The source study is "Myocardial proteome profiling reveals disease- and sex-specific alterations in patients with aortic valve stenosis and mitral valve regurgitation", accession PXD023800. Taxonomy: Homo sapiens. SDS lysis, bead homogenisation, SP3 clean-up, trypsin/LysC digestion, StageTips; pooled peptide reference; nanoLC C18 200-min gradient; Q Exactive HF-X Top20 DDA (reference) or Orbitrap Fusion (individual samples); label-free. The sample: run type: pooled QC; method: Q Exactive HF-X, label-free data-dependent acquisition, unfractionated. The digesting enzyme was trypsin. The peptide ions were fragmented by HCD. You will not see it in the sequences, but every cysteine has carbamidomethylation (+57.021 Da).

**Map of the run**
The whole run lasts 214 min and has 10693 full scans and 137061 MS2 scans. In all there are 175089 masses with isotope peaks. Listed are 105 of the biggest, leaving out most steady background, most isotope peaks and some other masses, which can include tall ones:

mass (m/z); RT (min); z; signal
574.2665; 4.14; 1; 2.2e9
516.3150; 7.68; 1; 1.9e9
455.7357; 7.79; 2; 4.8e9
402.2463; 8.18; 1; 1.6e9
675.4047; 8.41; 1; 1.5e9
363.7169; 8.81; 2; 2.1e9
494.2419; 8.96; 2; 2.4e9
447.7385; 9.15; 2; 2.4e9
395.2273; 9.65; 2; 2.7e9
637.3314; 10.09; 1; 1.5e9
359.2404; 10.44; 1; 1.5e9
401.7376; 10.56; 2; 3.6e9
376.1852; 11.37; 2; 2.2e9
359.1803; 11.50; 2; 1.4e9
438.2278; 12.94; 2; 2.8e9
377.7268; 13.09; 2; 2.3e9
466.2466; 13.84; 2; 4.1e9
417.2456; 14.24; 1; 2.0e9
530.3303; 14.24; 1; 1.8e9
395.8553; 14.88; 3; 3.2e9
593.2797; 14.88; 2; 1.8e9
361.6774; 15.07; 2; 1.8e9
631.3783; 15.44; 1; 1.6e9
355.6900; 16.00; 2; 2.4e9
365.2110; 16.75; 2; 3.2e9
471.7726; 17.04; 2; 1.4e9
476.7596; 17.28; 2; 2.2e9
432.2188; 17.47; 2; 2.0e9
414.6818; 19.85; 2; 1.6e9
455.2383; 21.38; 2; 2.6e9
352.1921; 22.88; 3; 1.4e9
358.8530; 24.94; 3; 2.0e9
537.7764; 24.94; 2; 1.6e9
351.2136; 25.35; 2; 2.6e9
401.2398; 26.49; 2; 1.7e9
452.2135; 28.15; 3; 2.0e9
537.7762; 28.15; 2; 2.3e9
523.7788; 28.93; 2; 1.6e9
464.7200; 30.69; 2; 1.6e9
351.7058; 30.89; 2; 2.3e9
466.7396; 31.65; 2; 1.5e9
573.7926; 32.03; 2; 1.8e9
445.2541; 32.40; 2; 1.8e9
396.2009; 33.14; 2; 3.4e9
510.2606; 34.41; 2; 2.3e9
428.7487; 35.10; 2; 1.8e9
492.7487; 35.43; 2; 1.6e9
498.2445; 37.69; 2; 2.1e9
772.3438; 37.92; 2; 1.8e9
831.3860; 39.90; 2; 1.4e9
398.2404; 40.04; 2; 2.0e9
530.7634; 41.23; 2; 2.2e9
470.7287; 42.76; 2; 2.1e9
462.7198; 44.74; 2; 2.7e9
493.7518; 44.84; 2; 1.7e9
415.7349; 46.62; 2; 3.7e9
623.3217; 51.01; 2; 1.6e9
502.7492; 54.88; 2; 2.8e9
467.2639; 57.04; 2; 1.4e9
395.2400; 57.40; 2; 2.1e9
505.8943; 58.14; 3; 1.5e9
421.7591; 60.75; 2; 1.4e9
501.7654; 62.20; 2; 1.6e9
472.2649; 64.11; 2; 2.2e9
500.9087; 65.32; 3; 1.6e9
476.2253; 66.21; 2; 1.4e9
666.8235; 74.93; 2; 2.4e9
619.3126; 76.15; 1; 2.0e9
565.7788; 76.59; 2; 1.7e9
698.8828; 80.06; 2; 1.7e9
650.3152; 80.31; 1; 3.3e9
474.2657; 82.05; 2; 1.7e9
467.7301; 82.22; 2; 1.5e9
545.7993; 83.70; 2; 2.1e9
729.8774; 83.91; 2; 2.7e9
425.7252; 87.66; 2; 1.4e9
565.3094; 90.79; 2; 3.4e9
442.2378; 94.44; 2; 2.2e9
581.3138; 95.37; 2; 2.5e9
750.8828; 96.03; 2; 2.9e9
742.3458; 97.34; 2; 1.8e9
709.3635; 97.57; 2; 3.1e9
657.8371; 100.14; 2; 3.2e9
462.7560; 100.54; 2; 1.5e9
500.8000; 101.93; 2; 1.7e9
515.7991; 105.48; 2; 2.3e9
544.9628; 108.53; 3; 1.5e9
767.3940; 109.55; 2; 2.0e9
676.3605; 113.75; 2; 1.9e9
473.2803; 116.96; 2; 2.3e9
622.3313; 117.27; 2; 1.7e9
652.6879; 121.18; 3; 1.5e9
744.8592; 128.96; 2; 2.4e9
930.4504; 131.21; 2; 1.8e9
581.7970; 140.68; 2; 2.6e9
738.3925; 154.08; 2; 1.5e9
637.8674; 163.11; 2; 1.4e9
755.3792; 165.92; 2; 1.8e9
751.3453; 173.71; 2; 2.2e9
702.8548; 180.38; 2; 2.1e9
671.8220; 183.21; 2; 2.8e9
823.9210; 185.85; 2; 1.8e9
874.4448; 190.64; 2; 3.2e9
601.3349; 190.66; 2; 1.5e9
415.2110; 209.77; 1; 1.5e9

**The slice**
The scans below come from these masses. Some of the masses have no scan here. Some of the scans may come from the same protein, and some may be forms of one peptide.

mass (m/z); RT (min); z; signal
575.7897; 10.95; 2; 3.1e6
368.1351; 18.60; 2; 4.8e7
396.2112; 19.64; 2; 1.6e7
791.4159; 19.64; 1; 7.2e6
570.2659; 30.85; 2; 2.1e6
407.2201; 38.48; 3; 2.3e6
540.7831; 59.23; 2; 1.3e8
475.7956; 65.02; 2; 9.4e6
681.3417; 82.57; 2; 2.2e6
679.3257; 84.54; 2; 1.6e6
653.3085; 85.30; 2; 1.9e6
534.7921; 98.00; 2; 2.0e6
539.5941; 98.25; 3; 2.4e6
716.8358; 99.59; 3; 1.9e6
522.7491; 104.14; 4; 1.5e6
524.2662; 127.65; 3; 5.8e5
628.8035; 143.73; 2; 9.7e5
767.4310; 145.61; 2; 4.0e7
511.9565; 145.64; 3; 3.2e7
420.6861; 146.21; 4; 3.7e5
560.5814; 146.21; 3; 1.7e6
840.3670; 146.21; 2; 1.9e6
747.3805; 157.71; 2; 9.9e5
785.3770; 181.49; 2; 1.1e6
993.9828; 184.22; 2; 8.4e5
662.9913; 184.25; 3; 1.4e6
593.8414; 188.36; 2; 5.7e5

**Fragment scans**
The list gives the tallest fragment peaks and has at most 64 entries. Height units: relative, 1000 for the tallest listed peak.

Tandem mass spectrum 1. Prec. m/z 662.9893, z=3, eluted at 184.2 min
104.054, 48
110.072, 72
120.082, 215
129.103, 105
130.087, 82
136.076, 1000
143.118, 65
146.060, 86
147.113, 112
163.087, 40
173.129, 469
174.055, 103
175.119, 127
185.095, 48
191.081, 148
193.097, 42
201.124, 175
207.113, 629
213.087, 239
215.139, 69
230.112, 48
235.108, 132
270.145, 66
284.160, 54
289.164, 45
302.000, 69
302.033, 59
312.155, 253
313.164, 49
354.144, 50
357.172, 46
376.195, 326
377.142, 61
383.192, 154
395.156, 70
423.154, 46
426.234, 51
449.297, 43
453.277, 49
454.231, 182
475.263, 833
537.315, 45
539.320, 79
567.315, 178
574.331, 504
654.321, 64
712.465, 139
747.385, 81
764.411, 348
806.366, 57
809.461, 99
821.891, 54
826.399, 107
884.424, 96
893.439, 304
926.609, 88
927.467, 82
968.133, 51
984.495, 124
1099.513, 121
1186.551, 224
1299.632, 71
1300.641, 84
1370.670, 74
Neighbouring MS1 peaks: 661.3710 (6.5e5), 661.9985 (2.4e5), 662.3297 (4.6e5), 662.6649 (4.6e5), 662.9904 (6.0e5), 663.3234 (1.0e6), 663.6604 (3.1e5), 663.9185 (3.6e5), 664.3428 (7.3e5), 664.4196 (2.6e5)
Matches: {"AYPDVAALSDGYW[Trp->Kynurenin]VVSNR": "good, 90%"}
Fragment annotation: 136.076 [Imm-Y] | 173.129 [int. LS-CO] | 175.119 [y1] | 201.124 [int. LS] | 207.113 [a2] | 213.087 [int. PD] | 235.108 [b2] | 289.164 [y2] | 312.155 [int. PDV] | 354.144 [int. YW[Trp->Kynurenin]] | 376.195 [y3] | 383.192 [int. PDVA] | 423.154 [int. SDGY] | 454.231 [int. PDVAA] | 475.263 [y4] | 567.315 [int. PDVAAL] | 574.331 [y5] | 747.385 [y6-NH3] | 764.411 [y6] | 927.467 [y7] | 984.495 [y8] | 1099.513 [y9] | 1186.551 [y10] | 1299.632 [y11] | 1300.641 [y11 13C] | 1370.670 [y12]

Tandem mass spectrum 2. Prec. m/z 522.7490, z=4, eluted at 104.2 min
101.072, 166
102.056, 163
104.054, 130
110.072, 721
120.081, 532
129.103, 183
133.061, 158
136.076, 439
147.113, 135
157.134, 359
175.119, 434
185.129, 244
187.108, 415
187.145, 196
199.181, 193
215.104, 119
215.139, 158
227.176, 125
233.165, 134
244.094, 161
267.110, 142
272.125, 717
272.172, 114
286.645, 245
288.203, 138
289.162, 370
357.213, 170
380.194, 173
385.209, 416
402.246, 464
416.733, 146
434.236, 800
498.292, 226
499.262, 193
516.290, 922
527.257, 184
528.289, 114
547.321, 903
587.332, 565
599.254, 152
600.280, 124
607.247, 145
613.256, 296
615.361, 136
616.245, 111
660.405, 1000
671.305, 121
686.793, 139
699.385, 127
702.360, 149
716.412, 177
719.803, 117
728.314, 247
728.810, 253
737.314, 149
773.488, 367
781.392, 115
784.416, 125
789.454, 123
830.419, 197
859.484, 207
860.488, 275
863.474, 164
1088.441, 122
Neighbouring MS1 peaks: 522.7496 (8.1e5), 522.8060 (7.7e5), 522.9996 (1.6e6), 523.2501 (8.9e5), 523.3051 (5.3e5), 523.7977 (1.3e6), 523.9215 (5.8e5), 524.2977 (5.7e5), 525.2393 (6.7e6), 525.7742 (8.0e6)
Matches: {"IEHGYENMNHFTVNLNR": "firm, 99%"}
Fragment annotation: 102.056 [Imm-E] | 104.054 [Imm-M] | 110.072 [Imm-H] | 120.081 [Imm-F] | 136.076 [Imm-Y] | 175.119 [y1] | 215.139 [a2] | 289.162 [y2] | 380.194 [b3] | 402.246 [y3] | 499.262 [y4-NH3] | 516.290 [y4] | 600.280 [b5] | 613.256 [b10 2+] | 615.361 [y5] | 686.793 [b11 2+] | 699.385 [y6-NH3] | 716.412 [y6] | 728.314 [b12-H2O 2+] | 728.810 [b12-NH3 2+] | 737.314 [b12 2+] | 863.474 [y7] | 1088.441 [b9]

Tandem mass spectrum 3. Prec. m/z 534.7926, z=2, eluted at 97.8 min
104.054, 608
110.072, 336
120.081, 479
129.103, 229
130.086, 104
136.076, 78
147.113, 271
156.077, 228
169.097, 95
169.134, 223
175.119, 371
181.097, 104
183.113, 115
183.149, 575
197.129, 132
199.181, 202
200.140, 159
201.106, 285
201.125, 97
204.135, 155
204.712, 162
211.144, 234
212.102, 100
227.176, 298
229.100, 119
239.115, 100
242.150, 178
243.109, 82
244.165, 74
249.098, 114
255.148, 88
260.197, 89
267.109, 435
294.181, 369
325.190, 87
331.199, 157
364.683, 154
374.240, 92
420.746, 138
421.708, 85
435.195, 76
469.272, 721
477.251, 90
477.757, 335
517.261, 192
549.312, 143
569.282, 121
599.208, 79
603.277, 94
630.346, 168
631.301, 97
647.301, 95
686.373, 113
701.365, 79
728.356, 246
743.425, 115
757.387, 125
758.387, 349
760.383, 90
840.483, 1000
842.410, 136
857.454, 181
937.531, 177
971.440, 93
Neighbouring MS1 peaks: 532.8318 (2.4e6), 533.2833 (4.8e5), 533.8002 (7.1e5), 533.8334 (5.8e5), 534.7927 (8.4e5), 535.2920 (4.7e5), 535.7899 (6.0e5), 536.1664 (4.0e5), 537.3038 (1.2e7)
Matches: {"MPPLIADSPK": "firm, 99%"}
Fragment annotation: 104.054 [Imm-M] | 129.103 [y1-H2O] | 130.086 [y1-NH3] | 147.113 [y1] | 201.106 [a2] | 229.100 [b2] | 244.165 [y2] | 331.199 [y3] | 420.746 [y8 2+] | 469.272 [y9 2+] | 517.261 [y5] | 630.346 [y6] | 743.425 [y7] | 840.483 [y8] | 937.531 [y9]

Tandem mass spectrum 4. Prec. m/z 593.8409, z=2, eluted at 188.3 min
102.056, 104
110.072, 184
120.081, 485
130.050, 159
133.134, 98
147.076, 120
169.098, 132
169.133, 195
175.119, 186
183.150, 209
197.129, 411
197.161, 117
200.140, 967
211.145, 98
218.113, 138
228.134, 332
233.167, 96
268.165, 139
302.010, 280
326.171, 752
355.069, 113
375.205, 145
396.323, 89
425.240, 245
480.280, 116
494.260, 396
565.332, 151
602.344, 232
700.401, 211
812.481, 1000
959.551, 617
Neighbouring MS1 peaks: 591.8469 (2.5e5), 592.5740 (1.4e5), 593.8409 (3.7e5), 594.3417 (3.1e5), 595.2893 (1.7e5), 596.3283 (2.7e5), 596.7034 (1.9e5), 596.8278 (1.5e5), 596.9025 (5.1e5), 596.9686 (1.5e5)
Matches: {"NIFPIWALGR": "fair, 70%"}
Fragment annotation: 120.081 [Imm-F] | 175.119 [y1] | 183.150 [int. PI-CO] | 200.140 [a2] | 211.145 [int. PI] | 228.134 [b2] | 375.205 [b3] | 480.280 [y8 2+] | 602.344 [y5] | 812.481 [y7] | 959.551 [y8]

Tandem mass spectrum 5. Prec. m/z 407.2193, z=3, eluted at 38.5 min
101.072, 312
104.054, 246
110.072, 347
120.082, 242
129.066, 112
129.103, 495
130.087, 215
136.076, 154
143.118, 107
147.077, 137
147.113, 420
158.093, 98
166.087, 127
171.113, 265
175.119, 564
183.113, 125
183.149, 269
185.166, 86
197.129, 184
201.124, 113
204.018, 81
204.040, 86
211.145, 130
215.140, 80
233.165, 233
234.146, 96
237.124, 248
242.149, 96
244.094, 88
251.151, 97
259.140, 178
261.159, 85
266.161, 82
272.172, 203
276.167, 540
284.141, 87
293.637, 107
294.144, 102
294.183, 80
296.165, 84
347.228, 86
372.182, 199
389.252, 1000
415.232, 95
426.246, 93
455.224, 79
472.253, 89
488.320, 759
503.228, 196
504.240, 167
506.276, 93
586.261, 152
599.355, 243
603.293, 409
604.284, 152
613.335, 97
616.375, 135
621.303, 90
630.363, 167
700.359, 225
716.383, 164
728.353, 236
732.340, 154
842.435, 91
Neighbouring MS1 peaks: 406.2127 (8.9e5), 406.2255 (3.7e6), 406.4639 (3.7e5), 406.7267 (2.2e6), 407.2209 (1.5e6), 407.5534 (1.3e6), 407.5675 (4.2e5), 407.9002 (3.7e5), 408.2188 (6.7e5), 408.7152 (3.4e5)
Matches: {"KNEMTQVITR": "firm, 99%"}
Fragment annotation: 101.072 [Imm-Q] | 104.054 [Imm-M] | 158.093 [y1-NH3] | 175.119 [y1] | 259.140 [y2-NH3] | 276.167 [y2] | 293.637 [b5-H2O 2+] | 372.182 [b3] | 389.252 [y3] | 488.320 [y4] | 503.228 [b4] | 586.261 [b5-H2O] | 599.355 [y5-NH3] | 604.284 [b5] | 616.375 [y5] | 732.340 [b6]

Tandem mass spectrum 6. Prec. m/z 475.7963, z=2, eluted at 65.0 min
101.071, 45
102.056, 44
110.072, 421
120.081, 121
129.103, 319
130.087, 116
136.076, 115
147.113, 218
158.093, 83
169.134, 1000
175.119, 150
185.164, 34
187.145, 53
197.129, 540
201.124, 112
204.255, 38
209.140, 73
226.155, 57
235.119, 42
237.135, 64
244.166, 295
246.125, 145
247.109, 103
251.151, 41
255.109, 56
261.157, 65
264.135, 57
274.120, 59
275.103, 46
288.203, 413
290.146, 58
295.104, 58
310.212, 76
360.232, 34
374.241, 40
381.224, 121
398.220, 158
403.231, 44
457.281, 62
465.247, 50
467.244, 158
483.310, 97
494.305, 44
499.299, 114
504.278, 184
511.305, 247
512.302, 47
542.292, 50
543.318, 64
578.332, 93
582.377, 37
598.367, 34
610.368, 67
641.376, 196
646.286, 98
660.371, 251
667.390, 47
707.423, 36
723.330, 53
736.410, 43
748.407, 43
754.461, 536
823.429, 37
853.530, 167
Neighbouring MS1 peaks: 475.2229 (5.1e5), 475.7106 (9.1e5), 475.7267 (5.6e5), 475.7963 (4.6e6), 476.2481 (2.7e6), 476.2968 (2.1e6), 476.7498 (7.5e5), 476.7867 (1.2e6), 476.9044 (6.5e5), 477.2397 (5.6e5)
Matches: {"PVIFLHPK": "firm, 99%"}
Fragment annotation: 110.072 [Imm-H] | 120.081 [Imm-F] | 129.103 [y1-H2O] | 130.087 [y1-NH3] | 147.113 [y1] | 169.134 [a2] | 197.129 [b2] | 226.155 [y2-H2O] | 235.119 [int. HP] | 244.166 [y2] | 251.151 [int. LH] | 261.157 [int. IF] | 310.212 [b3] | 374.241 [int. IFL] | 381.224 [y3] | 398.220 [int. FLH] | 457.281 [b4] | 494.305 [y4] | 511.305 [int. IFLH] | 641.376 [y5] | 707.423 [b6] | 754.461 [y6] | 853.530 [y7]

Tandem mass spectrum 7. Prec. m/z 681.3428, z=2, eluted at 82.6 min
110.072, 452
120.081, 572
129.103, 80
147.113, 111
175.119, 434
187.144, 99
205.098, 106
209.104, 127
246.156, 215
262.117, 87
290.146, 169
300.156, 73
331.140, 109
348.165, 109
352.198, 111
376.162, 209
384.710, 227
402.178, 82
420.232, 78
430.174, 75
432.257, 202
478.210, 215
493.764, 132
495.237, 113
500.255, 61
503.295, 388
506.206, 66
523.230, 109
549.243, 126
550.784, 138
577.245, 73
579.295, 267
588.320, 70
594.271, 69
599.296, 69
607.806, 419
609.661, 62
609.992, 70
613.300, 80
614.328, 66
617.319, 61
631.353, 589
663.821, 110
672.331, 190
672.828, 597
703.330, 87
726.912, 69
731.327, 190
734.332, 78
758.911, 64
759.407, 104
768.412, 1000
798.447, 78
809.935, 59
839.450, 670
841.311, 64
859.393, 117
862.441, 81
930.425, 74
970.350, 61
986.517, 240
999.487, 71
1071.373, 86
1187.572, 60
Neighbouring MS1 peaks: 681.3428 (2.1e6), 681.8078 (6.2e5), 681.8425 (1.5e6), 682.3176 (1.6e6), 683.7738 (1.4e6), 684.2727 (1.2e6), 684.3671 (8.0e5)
Matches: {"FGGNFAHQASVAR": "firm, 99%"}
Fragment annotation: 110.072 [Imm-H] | 120.081 [Imm-F] | 175.119 [y1] | 205.098 [b2] | 209.104 [int. AH] | 246.156 [y2] | 262.117 [b3] | 348.165 [a4] | 376.162 [b4] | 384.710 [y7 2+] | 420.232 [y8 2+] | 432.257 [y4] | 493.764 [y9 2+] | 495.237 [a5] | 503.295 [y5] | 506.206 [b5-NH3] | 523.230 [b5] | 550.784 [y10 2+] | 577.245 [b6-NH3] | 579.295 [y11 2+] | 594.271 [b6] | 599.296 [y12-NH3 2+] | 607.806 [y12 2+] | 614.328 [y6-NH3] | 631.353 [y6] | 672.331 [prec-H2O 2+] | 672.828 [prec-NH3 2+] | 703.330 [a7] | 731.327 [b7] | 768.412 [y7] | 839.450 [y8] | 859.393 [b8] | 930.425 [b9] | 986.517 [y9] | 1187.572 [b12]

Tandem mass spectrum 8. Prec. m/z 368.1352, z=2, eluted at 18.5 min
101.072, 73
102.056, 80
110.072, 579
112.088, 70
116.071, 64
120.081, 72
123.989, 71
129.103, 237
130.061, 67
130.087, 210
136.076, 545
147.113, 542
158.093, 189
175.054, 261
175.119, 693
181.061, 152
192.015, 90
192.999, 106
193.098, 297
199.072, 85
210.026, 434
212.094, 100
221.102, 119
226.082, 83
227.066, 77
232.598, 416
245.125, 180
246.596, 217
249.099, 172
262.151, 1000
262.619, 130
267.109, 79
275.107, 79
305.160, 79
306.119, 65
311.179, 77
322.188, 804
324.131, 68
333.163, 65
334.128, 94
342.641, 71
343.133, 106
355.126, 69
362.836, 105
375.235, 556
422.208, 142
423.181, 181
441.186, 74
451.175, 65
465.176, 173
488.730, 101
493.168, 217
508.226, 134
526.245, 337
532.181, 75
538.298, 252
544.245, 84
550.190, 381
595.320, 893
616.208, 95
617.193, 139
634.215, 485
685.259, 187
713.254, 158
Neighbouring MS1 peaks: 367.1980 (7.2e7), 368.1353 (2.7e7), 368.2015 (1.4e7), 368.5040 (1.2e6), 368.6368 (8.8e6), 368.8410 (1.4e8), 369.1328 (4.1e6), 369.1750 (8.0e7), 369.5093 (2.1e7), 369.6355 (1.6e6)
Matches: {"TDCPGDA": "tentative, 40%"}
Fragment annotation: 199.072 [b2-H2O] | 616.208 [y6-H2O] | 634.215 [y6]

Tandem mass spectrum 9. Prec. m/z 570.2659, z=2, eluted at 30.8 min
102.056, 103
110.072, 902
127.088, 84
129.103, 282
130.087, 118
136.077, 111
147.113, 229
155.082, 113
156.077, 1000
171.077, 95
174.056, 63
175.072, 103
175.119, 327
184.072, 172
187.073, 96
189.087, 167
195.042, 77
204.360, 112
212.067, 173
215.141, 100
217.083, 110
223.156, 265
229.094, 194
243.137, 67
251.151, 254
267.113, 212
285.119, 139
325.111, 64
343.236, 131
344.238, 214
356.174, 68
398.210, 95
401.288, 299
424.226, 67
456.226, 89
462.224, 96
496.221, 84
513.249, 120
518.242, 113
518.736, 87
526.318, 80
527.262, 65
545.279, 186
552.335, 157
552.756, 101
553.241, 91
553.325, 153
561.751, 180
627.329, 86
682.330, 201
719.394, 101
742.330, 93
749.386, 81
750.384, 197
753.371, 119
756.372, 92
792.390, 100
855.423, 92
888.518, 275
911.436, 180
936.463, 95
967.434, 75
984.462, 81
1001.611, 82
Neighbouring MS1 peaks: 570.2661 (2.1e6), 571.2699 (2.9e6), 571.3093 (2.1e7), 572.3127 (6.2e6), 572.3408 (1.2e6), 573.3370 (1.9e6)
Matches: {"NNGTAHFLEH": "firm, 99%"}
Fragment annotation: 102.056 [Imm-E] | 110.072 [Imm-H] | 156.077 [y1] | 212.067 [b2-NH3] | 215.141 [int. LE-CO] | 229.094 [b2] | 243.137 [int. LE] | 267.113 [y2-H2O] | 285.119 [y2] | 356.174 [int. AHF] | 398.210 [y3] | 456.226 [y8 2+] | 513.249 [y9 2+] | 527.262 [y4-H2O] | 545.279 [y4] | 561.751 [prec-NH3 2+] | 682.330 [y5] | 742.330 [b7] | 753.371 [y6] | 855.423 [b8] | 911.436 [y8] | 967.434 [b9-NH3] | 984.462 [b9]

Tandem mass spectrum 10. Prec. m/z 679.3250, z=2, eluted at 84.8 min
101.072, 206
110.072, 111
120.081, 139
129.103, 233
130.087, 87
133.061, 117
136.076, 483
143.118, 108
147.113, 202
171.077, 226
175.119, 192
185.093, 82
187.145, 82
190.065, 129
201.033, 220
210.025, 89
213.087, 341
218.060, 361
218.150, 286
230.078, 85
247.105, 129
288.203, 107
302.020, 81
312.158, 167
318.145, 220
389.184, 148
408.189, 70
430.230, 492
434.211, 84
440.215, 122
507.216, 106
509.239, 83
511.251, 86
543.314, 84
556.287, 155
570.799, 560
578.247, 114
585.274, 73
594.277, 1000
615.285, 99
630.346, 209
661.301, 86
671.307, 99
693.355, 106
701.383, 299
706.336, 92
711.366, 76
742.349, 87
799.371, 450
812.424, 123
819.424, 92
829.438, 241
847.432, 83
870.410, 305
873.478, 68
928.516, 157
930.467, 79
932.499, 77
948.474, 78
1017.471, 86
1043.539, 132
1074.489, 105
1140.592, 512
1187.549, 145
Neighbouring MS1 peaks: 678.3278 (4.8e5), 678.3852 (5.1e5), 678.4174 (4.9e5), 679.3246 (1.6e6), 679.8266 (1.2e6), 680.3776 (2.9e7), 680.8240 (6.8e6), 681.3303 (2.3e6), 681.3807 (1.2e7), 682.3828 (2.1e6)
Matches: {"GCPDVQASLPDAK": "firm, 99%"}
Fragment annotation: 101.072 [Imm-Q] | 129.103 [y1-H2O] | 130.087 [y1-NH3] | 147.113 [y1] | 190.065 [a2] | 218.060 [b2] | 218.150 [y2] | 312.158 [int. PDV] | 430.230 [y4] | 440.215 [int. PDVQ] | 511.251 [int. PDVQA] | 543.314 [y5] | 570.799 [y11 2+] | 630.346 [y6] | 701.383 [y7] | 829.438 [y8] | 928.516 [y9] | 1043.539 [y10] | 1140.592 [y11]

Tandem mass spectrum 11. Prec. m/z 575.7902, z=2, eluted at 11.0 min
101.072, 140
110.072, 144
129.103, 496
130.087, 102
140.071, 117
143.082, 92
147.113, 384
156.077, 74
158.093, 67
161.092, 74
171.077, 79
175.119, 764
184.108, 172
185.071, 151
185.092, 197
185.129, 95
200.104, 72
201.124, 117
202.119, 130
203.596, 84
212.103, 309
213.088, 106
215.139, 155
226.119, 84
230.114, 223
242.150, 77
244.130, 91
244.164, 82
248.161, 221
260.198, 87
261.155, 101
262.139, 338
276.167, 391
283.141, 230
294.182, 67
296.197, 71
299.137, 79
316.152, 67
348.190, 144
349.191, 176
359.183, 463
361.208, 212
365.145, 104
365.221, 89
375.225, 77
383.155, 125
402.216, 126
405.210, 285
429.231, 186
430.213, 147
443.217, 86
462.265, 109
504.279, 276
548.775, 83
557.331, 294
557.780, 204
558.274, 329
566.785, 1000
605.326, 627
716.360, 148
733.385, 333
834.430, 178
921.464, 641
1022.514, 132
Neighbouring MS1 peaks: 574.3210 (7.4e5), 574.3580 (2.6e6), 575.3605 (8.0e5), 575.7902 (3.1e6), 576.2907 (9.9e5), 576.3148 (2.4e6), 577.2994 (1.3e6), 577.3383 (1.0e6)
Matches: {"QTSTQTVETR": "firm, 99%"}
Fragment annotation: 101.072 [a1] | 158.093 [y1-NH3] | 175.119 [y1] | 201.124 [int. TV] | 202.119 [a2] | 212.103 [b2-H2O] | 213.088 [b2-NH3] | 230.114 [b2] | 276.167 [y2] | 299.137 [b3-H2O] | 405.210 [y3] | 504.279 [y4] | 566.785 [prec-H2O 2+] | 605.326 [y5] | 716.360 [y6-NH3] | 733.385 [y6] | 834.430 [y7] | 921.464 [y8] | 1022.514 [y9]

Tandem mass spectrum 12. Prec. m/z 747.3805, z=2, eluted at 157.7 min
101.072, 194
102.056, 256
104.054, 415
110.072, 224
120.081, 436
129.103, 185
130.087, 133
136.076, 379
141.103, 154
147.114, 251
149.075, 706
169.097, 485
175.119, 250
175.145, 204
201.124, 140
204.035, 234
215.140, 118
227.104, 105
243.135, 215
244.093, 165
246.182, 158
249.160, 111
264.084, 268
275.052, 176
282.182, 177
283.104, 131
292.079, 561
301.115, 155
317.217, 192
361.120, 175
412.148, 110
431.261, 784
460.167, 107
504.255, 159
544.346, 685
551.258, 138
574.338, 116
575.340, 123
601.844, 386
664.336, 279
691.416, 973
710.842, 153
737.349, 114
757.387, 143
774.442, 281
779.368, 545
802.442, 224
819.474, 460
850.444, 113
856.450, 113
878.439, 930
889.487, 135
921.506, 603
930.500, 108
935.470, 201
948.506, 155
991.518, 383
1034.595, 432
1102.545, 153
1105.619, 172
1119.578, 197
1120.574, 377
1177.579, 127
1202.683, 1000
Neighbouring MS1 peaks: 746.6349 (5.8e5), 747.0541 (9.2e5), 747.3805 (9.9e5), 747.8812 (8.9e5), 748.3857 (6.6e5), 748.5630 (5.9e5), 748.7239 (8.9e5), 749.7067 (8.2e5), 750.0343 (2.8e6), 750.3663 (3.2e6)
Matches: {"MCPAIFAQEVSLK": "firm, 99%"}
Fragment annotation: 101.072 [Imm-Q] | 102.056 [Imm-E] | 104.054 [Imm-M] | 120.081 [Imm-F] | 129.103 [y1-H2O] | 130.087 [y1-NH3] | 147.114 [y1] | 264.084 [a2] | 282.182 [int. PAI] | 292.079 [b2] | 460.167 [b4] | 575.340 [y5] | 601.844 [y11 2+] | 774.442 [y7] | 921.506 [y8] | 1034.595 [y9] | 1105.619 [y10] | 1202.683 [y11]

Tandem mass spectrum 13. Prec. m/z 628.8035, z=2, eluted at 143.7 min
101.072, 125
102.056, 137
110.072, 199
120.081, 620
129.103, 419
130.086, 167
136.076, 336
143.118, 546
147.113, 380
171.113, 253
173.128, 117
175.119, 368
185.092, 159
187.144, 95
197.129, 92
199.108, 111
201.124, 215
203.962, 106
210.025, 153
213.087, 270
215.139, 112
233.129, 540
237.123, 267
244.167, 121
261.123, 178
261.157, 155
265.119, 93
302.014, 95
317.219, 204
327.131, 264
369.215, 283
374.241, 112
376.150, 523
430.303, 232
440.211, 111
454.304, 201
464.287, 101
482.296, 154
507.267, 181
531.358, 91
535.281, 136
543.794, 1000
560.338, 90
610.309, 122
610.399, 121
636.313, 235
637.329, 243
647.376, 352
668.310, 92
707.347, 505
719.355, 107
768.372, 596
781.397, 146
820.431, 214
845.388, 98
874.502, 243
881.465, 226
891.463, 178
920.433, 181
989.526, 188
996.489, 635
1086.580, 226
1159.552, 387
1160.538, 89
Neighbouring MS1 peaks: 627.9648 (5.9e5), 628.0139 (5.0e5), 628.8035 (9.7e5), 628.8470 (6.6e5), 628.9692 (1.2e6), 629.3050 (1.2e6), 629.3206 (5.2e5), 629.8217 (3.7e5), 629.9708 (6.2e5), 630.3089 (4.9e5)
Matches: {"PYDIMAEVYR": "firm, 99%"}
Fragment annotation: 102.056 [Imm-E] | 136.076 [Imm-Y] | 175.119 [y1] | 233.129 [a2] | 261.123 [b2] | 376.150 [b3] | 637.329 [y5] | 768.372 [y6] | 881.465 [y7] | 996.489 [y8] | 1159.552 [y9]

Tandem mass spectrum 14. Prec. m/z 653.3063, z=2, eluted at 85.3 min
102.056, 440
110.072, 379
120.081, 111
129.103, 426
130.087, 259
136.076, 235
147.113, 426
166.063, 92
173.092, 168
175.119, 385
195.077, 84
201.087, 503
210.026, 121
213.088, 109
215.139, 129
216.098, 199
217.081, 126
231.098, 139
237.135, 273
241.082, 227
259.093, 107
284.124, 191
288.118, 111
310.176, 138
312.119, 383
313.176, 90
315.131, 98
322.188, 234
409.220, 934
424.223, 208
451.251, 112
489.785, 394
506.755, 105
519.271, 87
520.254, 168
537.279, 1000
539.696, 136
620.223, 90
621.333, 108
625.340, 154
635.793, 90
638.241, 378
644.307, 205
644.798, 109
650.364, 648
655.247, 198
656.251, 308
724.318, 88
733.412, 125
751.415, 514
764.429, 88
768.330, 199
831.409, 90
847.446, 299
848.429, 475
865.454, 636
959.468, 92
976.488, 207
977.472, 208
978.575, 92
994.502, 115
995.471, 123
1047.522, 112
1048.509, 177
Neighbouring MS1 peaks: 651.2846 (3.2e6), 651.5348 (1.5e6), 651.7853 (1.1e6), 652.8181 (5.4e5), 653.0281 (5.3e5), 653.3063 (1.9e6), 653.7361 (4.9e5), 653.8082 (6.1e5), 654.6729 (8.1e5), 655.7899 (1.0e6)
Matches: {"EEAE[Dehydrated]NTLQSFR": "fair, 75%", "E[Dehydrated]EAENTLQSFR": "speculative, 5%", "EE[Dehydrated]AENTLQSFR": "speculative, 5%"}
Fragment annotation (top candidate): 102.056 [a1] | 120.081 [Imm-F] | 173.092 [int. EA-CO] | 175.119 [y1] | 201.087 [int. EA] | 215.139 [int. TL] | 216.098 [int. NT] | 231.098 [a2] | 241.082 [b2-H2O] | 259.093 [b2] | 312.119 [b3-H2O] | 322.188 [y2] | 409.220 [y3] | 424.223 [y7-H2O 2+] | 519.271 [y4-H2O] | 520.254 [y4-NH3] | 537.279 [y4] | 638.241 [b6-H2O] | 644.307 [prec-H2O 2+] | 644.798 [prec-NH3 2+] | 650.364 [y5] | 656.251 [b6] | 751.415 [y6] | 847.446 [y7-H2O] | 848.429 [y7-NH3] | 865.454 [y7] | 959.468 [y8-NH3] | 976.488 [y8] | 1047.522 [y9]

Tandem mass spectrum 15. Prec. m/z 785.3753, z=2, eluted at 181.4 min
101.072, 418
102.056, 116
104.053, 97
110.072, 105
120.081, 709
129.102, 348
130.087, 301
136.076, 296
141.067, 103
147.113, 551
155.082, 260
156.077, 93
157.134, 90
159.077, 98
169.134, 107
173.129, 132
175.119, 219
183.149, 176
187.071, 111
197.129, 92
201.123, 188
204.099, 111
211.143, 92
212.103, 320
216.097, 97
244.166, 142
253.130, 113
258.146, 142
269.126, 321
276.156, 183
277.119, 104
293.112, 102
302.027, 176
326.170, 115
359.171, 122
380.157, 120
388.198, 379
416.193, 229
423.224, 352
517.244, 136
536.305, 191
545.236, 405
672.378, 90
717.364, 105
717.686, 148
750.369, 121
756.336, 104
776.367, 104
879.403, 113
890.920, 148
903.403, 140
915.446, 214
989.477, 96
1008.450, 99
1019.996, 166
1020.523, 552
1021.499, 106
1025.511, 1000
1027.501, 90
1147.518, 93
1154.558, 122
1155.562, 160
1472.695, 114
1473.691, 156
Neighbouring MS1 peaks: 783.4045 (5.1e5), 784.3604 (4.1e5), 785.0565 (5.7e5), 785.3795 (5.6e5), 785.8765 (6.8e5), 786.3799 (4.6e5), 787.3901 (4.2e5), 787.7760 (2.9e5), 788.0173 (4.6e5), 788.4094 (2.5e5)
Matches: {"PGGGFEPNFMLFEK": "firm, 99%"}
Fragment annotation: 102.056 [Imm-E] | 104.053 [Imm-M] | 120.081 [Imm-F] | 129.102 [y1-H2O] | 130.087 [y1-NH3] | 147.113 [y1] | 155.082 [b2] | 212.103 [b3] | 258.146 [y2-H2O] | 269.126 [b4] | 276.156 [y2] | 277.119 [int. FE] | 359.171 [int. PNF] | 388.198 [a5] | 416.193 [b5] | 423.224 [y3] | 517.244 [a6] | 536.305 [y4] | 545.236 [b6] | 750.369 [int. PNFMLF] | 756.336 [b8] | 776.367 [prec-H2O 2+] | 903.403 [b9] | 1025.511 [y8] | 1147.518 [b11] | 1154.558 [y9] | 1155.562 [y9 13C] | 1472.695 [y13] | 1473.691 [y13 13C]

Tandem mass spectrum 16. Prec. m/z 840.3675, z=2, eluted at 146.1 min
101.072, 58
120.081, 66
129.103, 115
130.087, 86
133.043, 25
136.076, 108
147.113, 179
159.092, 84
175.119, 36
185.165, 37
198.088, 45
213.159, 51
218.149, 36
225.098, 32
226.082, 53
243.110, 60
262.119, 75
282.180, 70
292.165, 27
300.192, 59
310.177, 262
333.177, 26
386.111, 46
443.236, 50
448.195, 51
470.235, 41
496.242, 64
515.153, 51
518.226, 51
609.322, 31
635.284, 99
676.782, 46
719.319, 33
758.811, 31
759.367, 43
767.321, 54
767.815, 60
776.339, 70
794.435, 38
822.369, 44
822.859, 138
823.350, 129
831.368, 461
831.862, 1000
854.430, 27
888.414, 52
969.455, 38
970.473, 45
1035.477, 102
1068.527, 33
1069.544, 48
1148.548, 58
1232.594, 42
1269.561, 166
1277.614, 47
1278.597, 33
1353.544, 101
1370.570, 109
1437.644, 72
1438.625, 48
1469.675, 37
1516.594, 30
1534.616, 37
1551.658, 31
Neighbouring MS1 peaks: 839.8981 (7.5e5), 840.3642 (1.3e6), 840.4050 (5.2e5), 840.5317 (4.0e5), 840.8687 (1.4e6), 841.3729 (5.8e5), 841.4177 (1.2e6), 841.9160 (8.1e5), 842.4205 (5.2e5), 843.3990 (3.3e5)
Matches: {"KESMFSWDETEYK": "good, 90%"}
Fragment annotation: 120.081 [Imm-F] | 129.103 [y1-H2O] | 130.087 [y1-NH3] | 136.076 [Imm-Y] | 147.113 [y1] | 159.092 [Imm-W] | 310.177 [y2] | 676.782 [b11-H2O 2+] | 758.811 [b12-NH3 2+] | 767.321 [b12 2+] | 767.815 [y12-NH3 2+] | 776.339 [y12 2+] | 831.368 [prec-H2O 2+] | 831.862 [prec-NH3 2+] | 1353.544 [b11-NH3] | 1370.570 [b11] | 1516.594 [b12-NH3] | 1534.616 [y12-NH3] | 1551.658 [y12]

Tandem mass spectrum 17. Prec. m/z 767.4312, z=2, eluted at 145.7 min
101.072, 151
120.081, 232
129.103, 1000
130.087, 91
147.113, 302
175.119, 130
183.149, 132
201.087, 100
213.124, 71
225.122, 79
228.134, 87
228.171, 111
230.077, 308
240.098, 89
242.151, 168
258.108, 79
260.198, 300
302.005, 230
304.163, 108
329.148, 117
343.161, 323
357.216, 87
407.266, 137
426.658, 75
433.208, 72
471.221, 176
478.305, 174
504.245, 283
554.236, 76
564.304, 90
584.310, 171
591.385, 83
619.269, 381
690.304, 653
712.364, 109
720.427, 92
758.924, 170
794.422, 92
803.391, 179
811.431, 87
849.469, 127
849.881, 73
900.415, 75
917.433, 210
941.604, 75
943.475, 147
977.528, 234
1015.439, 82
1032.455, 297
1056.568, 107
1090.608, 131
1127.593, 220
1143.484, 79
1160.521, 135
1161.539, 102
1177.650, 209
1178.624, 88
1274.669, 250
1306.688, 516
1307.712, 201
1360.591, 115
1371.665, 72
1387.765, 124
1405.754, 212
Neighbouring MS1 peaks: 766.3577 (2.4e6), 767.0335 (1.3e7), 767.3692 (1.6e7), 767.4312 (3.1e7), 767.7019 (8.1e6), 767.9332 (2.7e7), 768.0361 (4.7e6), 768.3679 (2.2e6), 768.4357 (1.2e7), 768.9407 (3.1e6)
Matches: {"KVESLQEEIAFLK": "firm, 99%"}
Fragment annotation: 101.072 [Imm-Q] | 120.081 [Imm-F] | 129.103 [y1-H2O] | 130.087 [y1-NH3] | 147.113 [y1] | 228.171 [b2] | 260.198 [y2] | 357.216 [b3] | 407.266 [y3] | 478.305 [y4] | 564.304 [b10 2+] | 591.385 [y5] | 720.427 [y6] | 758.924 [prec-NH3 2+] | 849.469 [y7] | 943.475 [b8] | 977.528 [y8] | 1056.568 [b9] | 1090.608 [y9] | 1127.593 [b10] | 1177.650 [y10] | 1274.669 [b11] | 1306.688 [y11] | 1387.765 [b12] | 1405.754 [y12]
Apparently also in the isolation window: NDLQLQVQAEQDNLADAEER (3+, m/z 767.03): 175.119 [y1] | 230.077 [b2] | 304.163 [y2] | 343.161 [b3] | 433.208 [y3] | 471.221 [b4] | 504.245 [y4] | 619.269 [y5] | 690.304 [y6] | 712.364 [b6] | 803.391 [y7] | 811.431 [b7] | 917.433 [y8] | 1032.455 [y9] | 1160.521 [y10] | 1360.591 [y12]

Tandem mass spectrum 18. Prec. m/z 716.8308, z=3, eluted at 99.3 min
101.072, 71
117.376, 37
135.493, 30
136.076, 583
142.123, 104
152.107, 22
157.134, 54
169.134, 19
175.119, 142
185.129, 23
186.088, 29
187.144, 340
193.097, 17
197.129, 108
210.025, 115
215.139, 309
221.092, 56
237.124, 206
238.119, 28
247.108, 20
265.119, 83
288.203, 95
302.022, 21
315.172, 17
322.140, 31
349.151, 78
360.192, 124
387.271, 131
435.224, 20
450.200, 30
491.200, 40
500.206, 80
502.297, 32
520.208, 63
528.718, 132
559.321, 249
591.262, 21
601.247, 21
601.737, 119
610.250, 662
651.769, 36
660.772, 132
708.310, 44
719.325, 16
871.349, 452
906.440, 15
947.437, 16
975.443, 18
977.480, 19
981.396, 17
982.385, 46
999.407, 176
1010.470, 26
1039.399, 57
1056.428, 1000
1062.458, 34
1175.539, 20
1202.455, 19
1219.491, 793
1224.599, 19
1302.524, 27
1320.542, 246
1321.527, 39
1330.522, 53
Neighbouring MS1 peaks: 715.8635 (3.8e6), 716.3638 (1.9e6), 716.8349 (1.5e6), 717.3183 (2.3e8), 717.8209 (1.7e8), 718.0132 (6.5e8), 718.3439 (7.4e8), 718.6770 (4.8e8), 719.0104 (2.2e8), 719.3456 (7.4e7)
Matches: unknown

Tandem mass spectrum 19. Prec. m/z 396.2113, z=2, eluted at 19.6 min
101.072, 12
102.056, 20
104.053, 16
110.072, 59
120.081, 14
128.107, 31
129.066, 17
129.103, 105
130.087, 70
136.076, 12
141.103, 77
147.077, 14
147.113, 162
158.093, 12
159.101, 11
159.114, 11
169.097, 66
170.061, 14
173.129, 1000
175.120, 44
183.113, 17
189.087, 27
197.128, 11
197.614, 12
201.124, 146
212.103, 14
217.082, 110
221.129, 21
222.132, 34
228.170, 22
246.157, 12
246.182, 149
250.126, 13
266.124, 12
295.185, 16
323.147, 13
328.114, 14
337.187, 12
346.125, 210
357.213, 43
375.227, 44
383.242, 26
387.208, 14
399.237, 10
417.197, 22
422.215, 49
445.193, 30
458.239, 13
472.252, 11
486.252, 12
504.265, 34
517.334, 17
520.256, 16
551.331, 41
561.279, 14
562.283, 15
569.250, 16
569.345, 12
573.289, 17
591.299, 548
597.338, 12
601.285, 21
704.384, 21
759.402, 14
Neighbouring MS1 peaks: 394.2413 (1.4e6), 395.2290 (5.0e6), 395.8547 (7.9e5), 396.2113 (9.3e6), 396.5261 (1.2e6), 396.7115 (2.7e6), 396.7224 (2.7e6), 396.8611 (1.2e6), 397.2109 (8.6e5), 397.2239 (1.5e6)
Matches: {"SLSEEVK": "firm, 99%"}
Fragment annotation: 102.056 [Imm-E] | 129.103 [y1-H2O] | 130.087 [y1-NH3] | 147.113 [y1] | 173.129 [a2] | 183.113 [b2-H2O] | 189.087 [int. SE-CO] | 201.124 [b2] | 217.082 [int. SE] | 228.170 [y2-H2O] | 246.182 [y2] | 328.114 [int. SEE-H2O] | 346.125 [int. SEE] | 357.213 [y3-H2O] | 375.227 [y3] | 387.208 [prec-H2O 2+] | 417.197 [b4] | 445.193 [int. SEEV] | 486.252 [y4-H2O] | 504.265 [y4] | 573.289 [y5-H2O] | 591.299 [y5] | 704.384 [y6]

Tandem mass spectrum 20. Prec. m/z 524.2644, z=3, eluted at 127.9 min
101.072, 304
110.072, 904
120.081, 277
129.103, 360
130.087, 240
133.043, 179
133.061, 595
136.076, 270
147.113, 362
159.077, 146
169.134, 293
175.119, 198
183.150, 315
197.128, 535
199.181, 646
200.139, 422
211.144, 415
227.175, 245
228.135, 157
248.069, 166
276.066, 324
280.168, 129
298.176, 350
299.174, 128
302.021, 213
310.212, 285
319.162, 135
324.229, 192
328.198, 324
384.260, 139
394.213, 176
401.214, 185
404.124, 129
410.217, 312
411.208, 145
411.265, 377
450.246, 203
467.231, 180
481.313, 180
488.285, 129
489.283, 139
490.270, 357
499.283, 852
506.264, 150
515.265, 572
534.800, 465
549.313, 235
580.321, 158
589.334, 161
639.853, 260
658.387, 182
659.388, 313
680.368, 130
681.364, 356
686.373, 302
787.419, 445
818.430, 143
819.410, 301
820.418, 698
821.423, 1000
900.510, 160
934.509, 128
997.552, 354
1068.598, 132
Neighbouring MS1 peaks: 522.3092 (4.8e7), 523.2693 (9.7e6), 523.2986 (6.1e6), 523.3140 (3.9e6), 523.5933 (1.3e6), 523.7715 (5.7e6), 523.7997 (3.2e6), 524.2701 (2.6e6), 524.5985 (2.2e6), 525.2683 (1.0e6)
Matches: {"DCQVAPLTHVFQR": "firm, 99%"}
Fragment annotation: 101.072 [Imm-Q] | 110.072 [Imm-H] | 120.081 [Imm-F] | 133.043 [Imm-C(cam)] | 175.119 [y1] | 248.069 [a2] | 276.066 [b2] | 299.174 [int. QVA] | 394.213 [y6 2+] | 404.124 [b3] | 450.246 [y3] | 499.283 [y8 2+] | 534.800 [y9 2+] | 549.313 [y4] | 639.853 [y11-NH3 2+] | 686.373 [y5] | 787.419 [y6] | 900.510 [y7] | 997.552 [y8] | 1068.598 [y9]

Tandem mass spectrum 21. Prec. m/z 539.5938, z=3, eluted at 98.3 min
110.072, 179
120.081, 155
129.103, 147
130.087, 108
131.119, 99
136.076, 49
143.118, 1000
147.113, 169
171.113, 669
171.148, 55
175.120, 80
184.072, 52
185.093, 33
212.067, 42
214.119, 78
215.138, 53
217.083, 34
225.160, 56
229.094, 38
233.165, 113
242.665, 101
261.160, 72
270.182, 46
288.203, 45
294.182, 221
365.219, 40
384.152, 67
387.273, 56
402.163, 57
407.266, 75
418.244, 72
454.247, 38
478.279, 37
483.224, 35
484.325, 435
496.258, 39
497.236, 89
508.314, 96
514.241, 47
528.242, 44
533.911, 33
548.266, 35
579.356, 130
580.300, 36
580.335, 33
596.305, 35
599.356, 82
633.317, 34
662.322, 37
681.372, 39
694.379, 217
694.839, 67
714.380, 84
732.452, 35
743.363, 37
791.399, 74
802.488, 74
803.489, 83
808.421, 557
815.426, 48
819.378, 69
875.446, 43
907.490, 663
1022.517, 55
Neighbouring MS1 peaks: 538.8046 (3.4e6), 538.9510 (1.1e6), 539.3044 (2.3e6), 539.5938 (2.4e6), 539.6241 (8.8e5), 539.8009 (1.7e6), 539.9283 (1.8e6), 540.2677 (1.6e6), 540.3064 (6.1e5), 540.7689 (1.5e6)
Relative to scan 9, the neutral mass is about 477.24 Da heavier. Recurring here: that scan's b2. Moved by the same mass, divided by the ion's charge: scan 9's y1 to 633.317 (y5 here), y3 to 875.446 (y7 here), y4 to 1022.517 (y8 here), y8 2+ to 694.839 (y12 2+ here).
Matches: {"NNGTAHFLEHMAFK": "firm, 99%"}
Fragment annotation: 110.072 [Imm-H] | 120.081 [Imm-F] | 129.103 [y1-H2O] | 130.087 [y1-NH3] | 147.113 [y1] | 212.067 [b2-NH3] | 229.094 [b2] | 294.182 [y2] | 365.219 [y3] | 496.258 [y4] | 533.911 [prec-NH3 3+] | 580.300 [y9 2+] | 633.317 [y5] | 694.839 [y12 2+] | 743.363 [y13-NH3 2+] | 875.446 [y7] | 1022.517 [y8]
Apparently also in the isolation window: IFHTVTTTDDPVIR (3+, m/z 538.96): 175.120 [y1] | 261.160 [b2] | 288.203 [y2] | 387.273 [y3] | 484.325 [y4] | 599.356 [y5] | 714.380 [y6] | 815.426 [y7]

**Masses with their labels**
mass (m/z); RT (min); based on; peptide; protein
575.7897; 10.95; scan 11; QTSTQTVETR; KANK1
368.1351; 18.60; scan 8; TDCPGDA (only a guess); PGLYRP2, if the peptide is right
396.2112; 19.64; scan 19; SLSEEVK; MCEE
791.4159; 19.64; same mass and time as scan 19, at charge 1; SLSEEVK; MCEE
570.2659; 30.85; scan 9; NNGTAHFLEH; PMPCB
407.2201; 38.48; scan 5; KNEMTQVITR; TRIM55
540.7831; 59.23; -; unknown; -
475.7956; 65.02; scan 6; PVIFLHPK; MCEE
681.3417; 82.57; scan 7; FGGNFAHQASVAR; TPP1
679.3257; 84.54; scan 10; GCPDVQASLPDAK; PGLYRP2
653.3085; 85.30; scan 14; EEAE[Dehydrated]NTLQSFR (site uncertain); VIM
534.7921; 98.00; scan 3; MPPLIADSPK; PRKAA2
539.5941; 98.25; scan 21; NNGTAHFLEHMAFK; PMPCB
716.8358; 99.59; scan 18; unknown; -
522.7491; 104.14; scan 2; IEHGYENMNHFTVNLNR; TRIM55
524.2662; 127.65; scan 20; DCQVAPLTHVFQR; TRIM55
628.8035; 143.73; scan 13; PYDIMAEVYR; PRKAA2
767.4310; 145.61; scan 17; KVESLQEEIAFLK; VIM
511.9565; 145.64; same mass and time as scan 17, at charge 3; KVESLQEEIAFLK; VIM
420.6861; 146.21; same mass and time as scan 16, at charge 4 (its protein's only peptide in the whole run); KESMFSWDETEYK; OTOF (rests on one peptide)
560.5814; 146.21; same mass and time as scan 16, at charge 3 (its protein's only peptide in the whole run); KESMFSWDETEYK; OTOF (rests on one peptide)
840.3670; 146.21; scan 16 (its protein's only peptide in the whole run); KESMFSWDETEYK; OTOF (rests on one peptide)
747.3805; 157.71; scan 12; MCPAIFAQEVSLK; PLCXD3
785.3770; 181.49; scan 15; PGGGFEPNFMLFEK; GPX1
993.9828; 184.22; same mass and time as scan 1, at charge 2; AYPDVAALSDGYW[Trp->Kynurenin]VVSNR; TPP1
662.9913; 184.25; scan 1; AYPDVAALSDGYW[Trp->Kynurenin]VVSNR; TPP1
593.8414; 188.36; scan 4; NIFPIWALGR (uncertain); LSS, if the peptide is right

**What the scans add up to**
- Scans 1 and 7: 2 peptides of Tripeptidyl-peptidase 1 (TPP1, O14773). These scans cover residues 247-259 and 448-465 of its 563 residues.
- Scans 2, 5 and 20: 3 peptides of Tripartite motif-containing protein 55 (TRIM55, Q9BYV6). These scans cover residues 155-167, 226-235 and 300-316 of its 548 residues.
- Scans 3 and 13: 2 peptides of 5'-AMP-activated protein kinase catalytic subunit alpha-2 (PRKAA2, P54646). These scans cover residues 370-379 and 412-421 of its 552 residues.
- Scans 6 and 19: 2 peptides of Methylmalonyl-CoA epimerase, mitochondrial (MCEE, Q96PE7). These scans cover residues 144-150 and 157-164 of its 176 residues.
- Scans 9 and 21: 2 peptides of Mitochondrial-processing peptidase subunit beta (PMPCB, O75439). These scans cover residues 96-109 of its 489 residues.
- Scans 14 and 17: 2 peptides of Vimentin (VIM, P08670). These scans cover residues 197-207 and 223-235 of its 466 residues.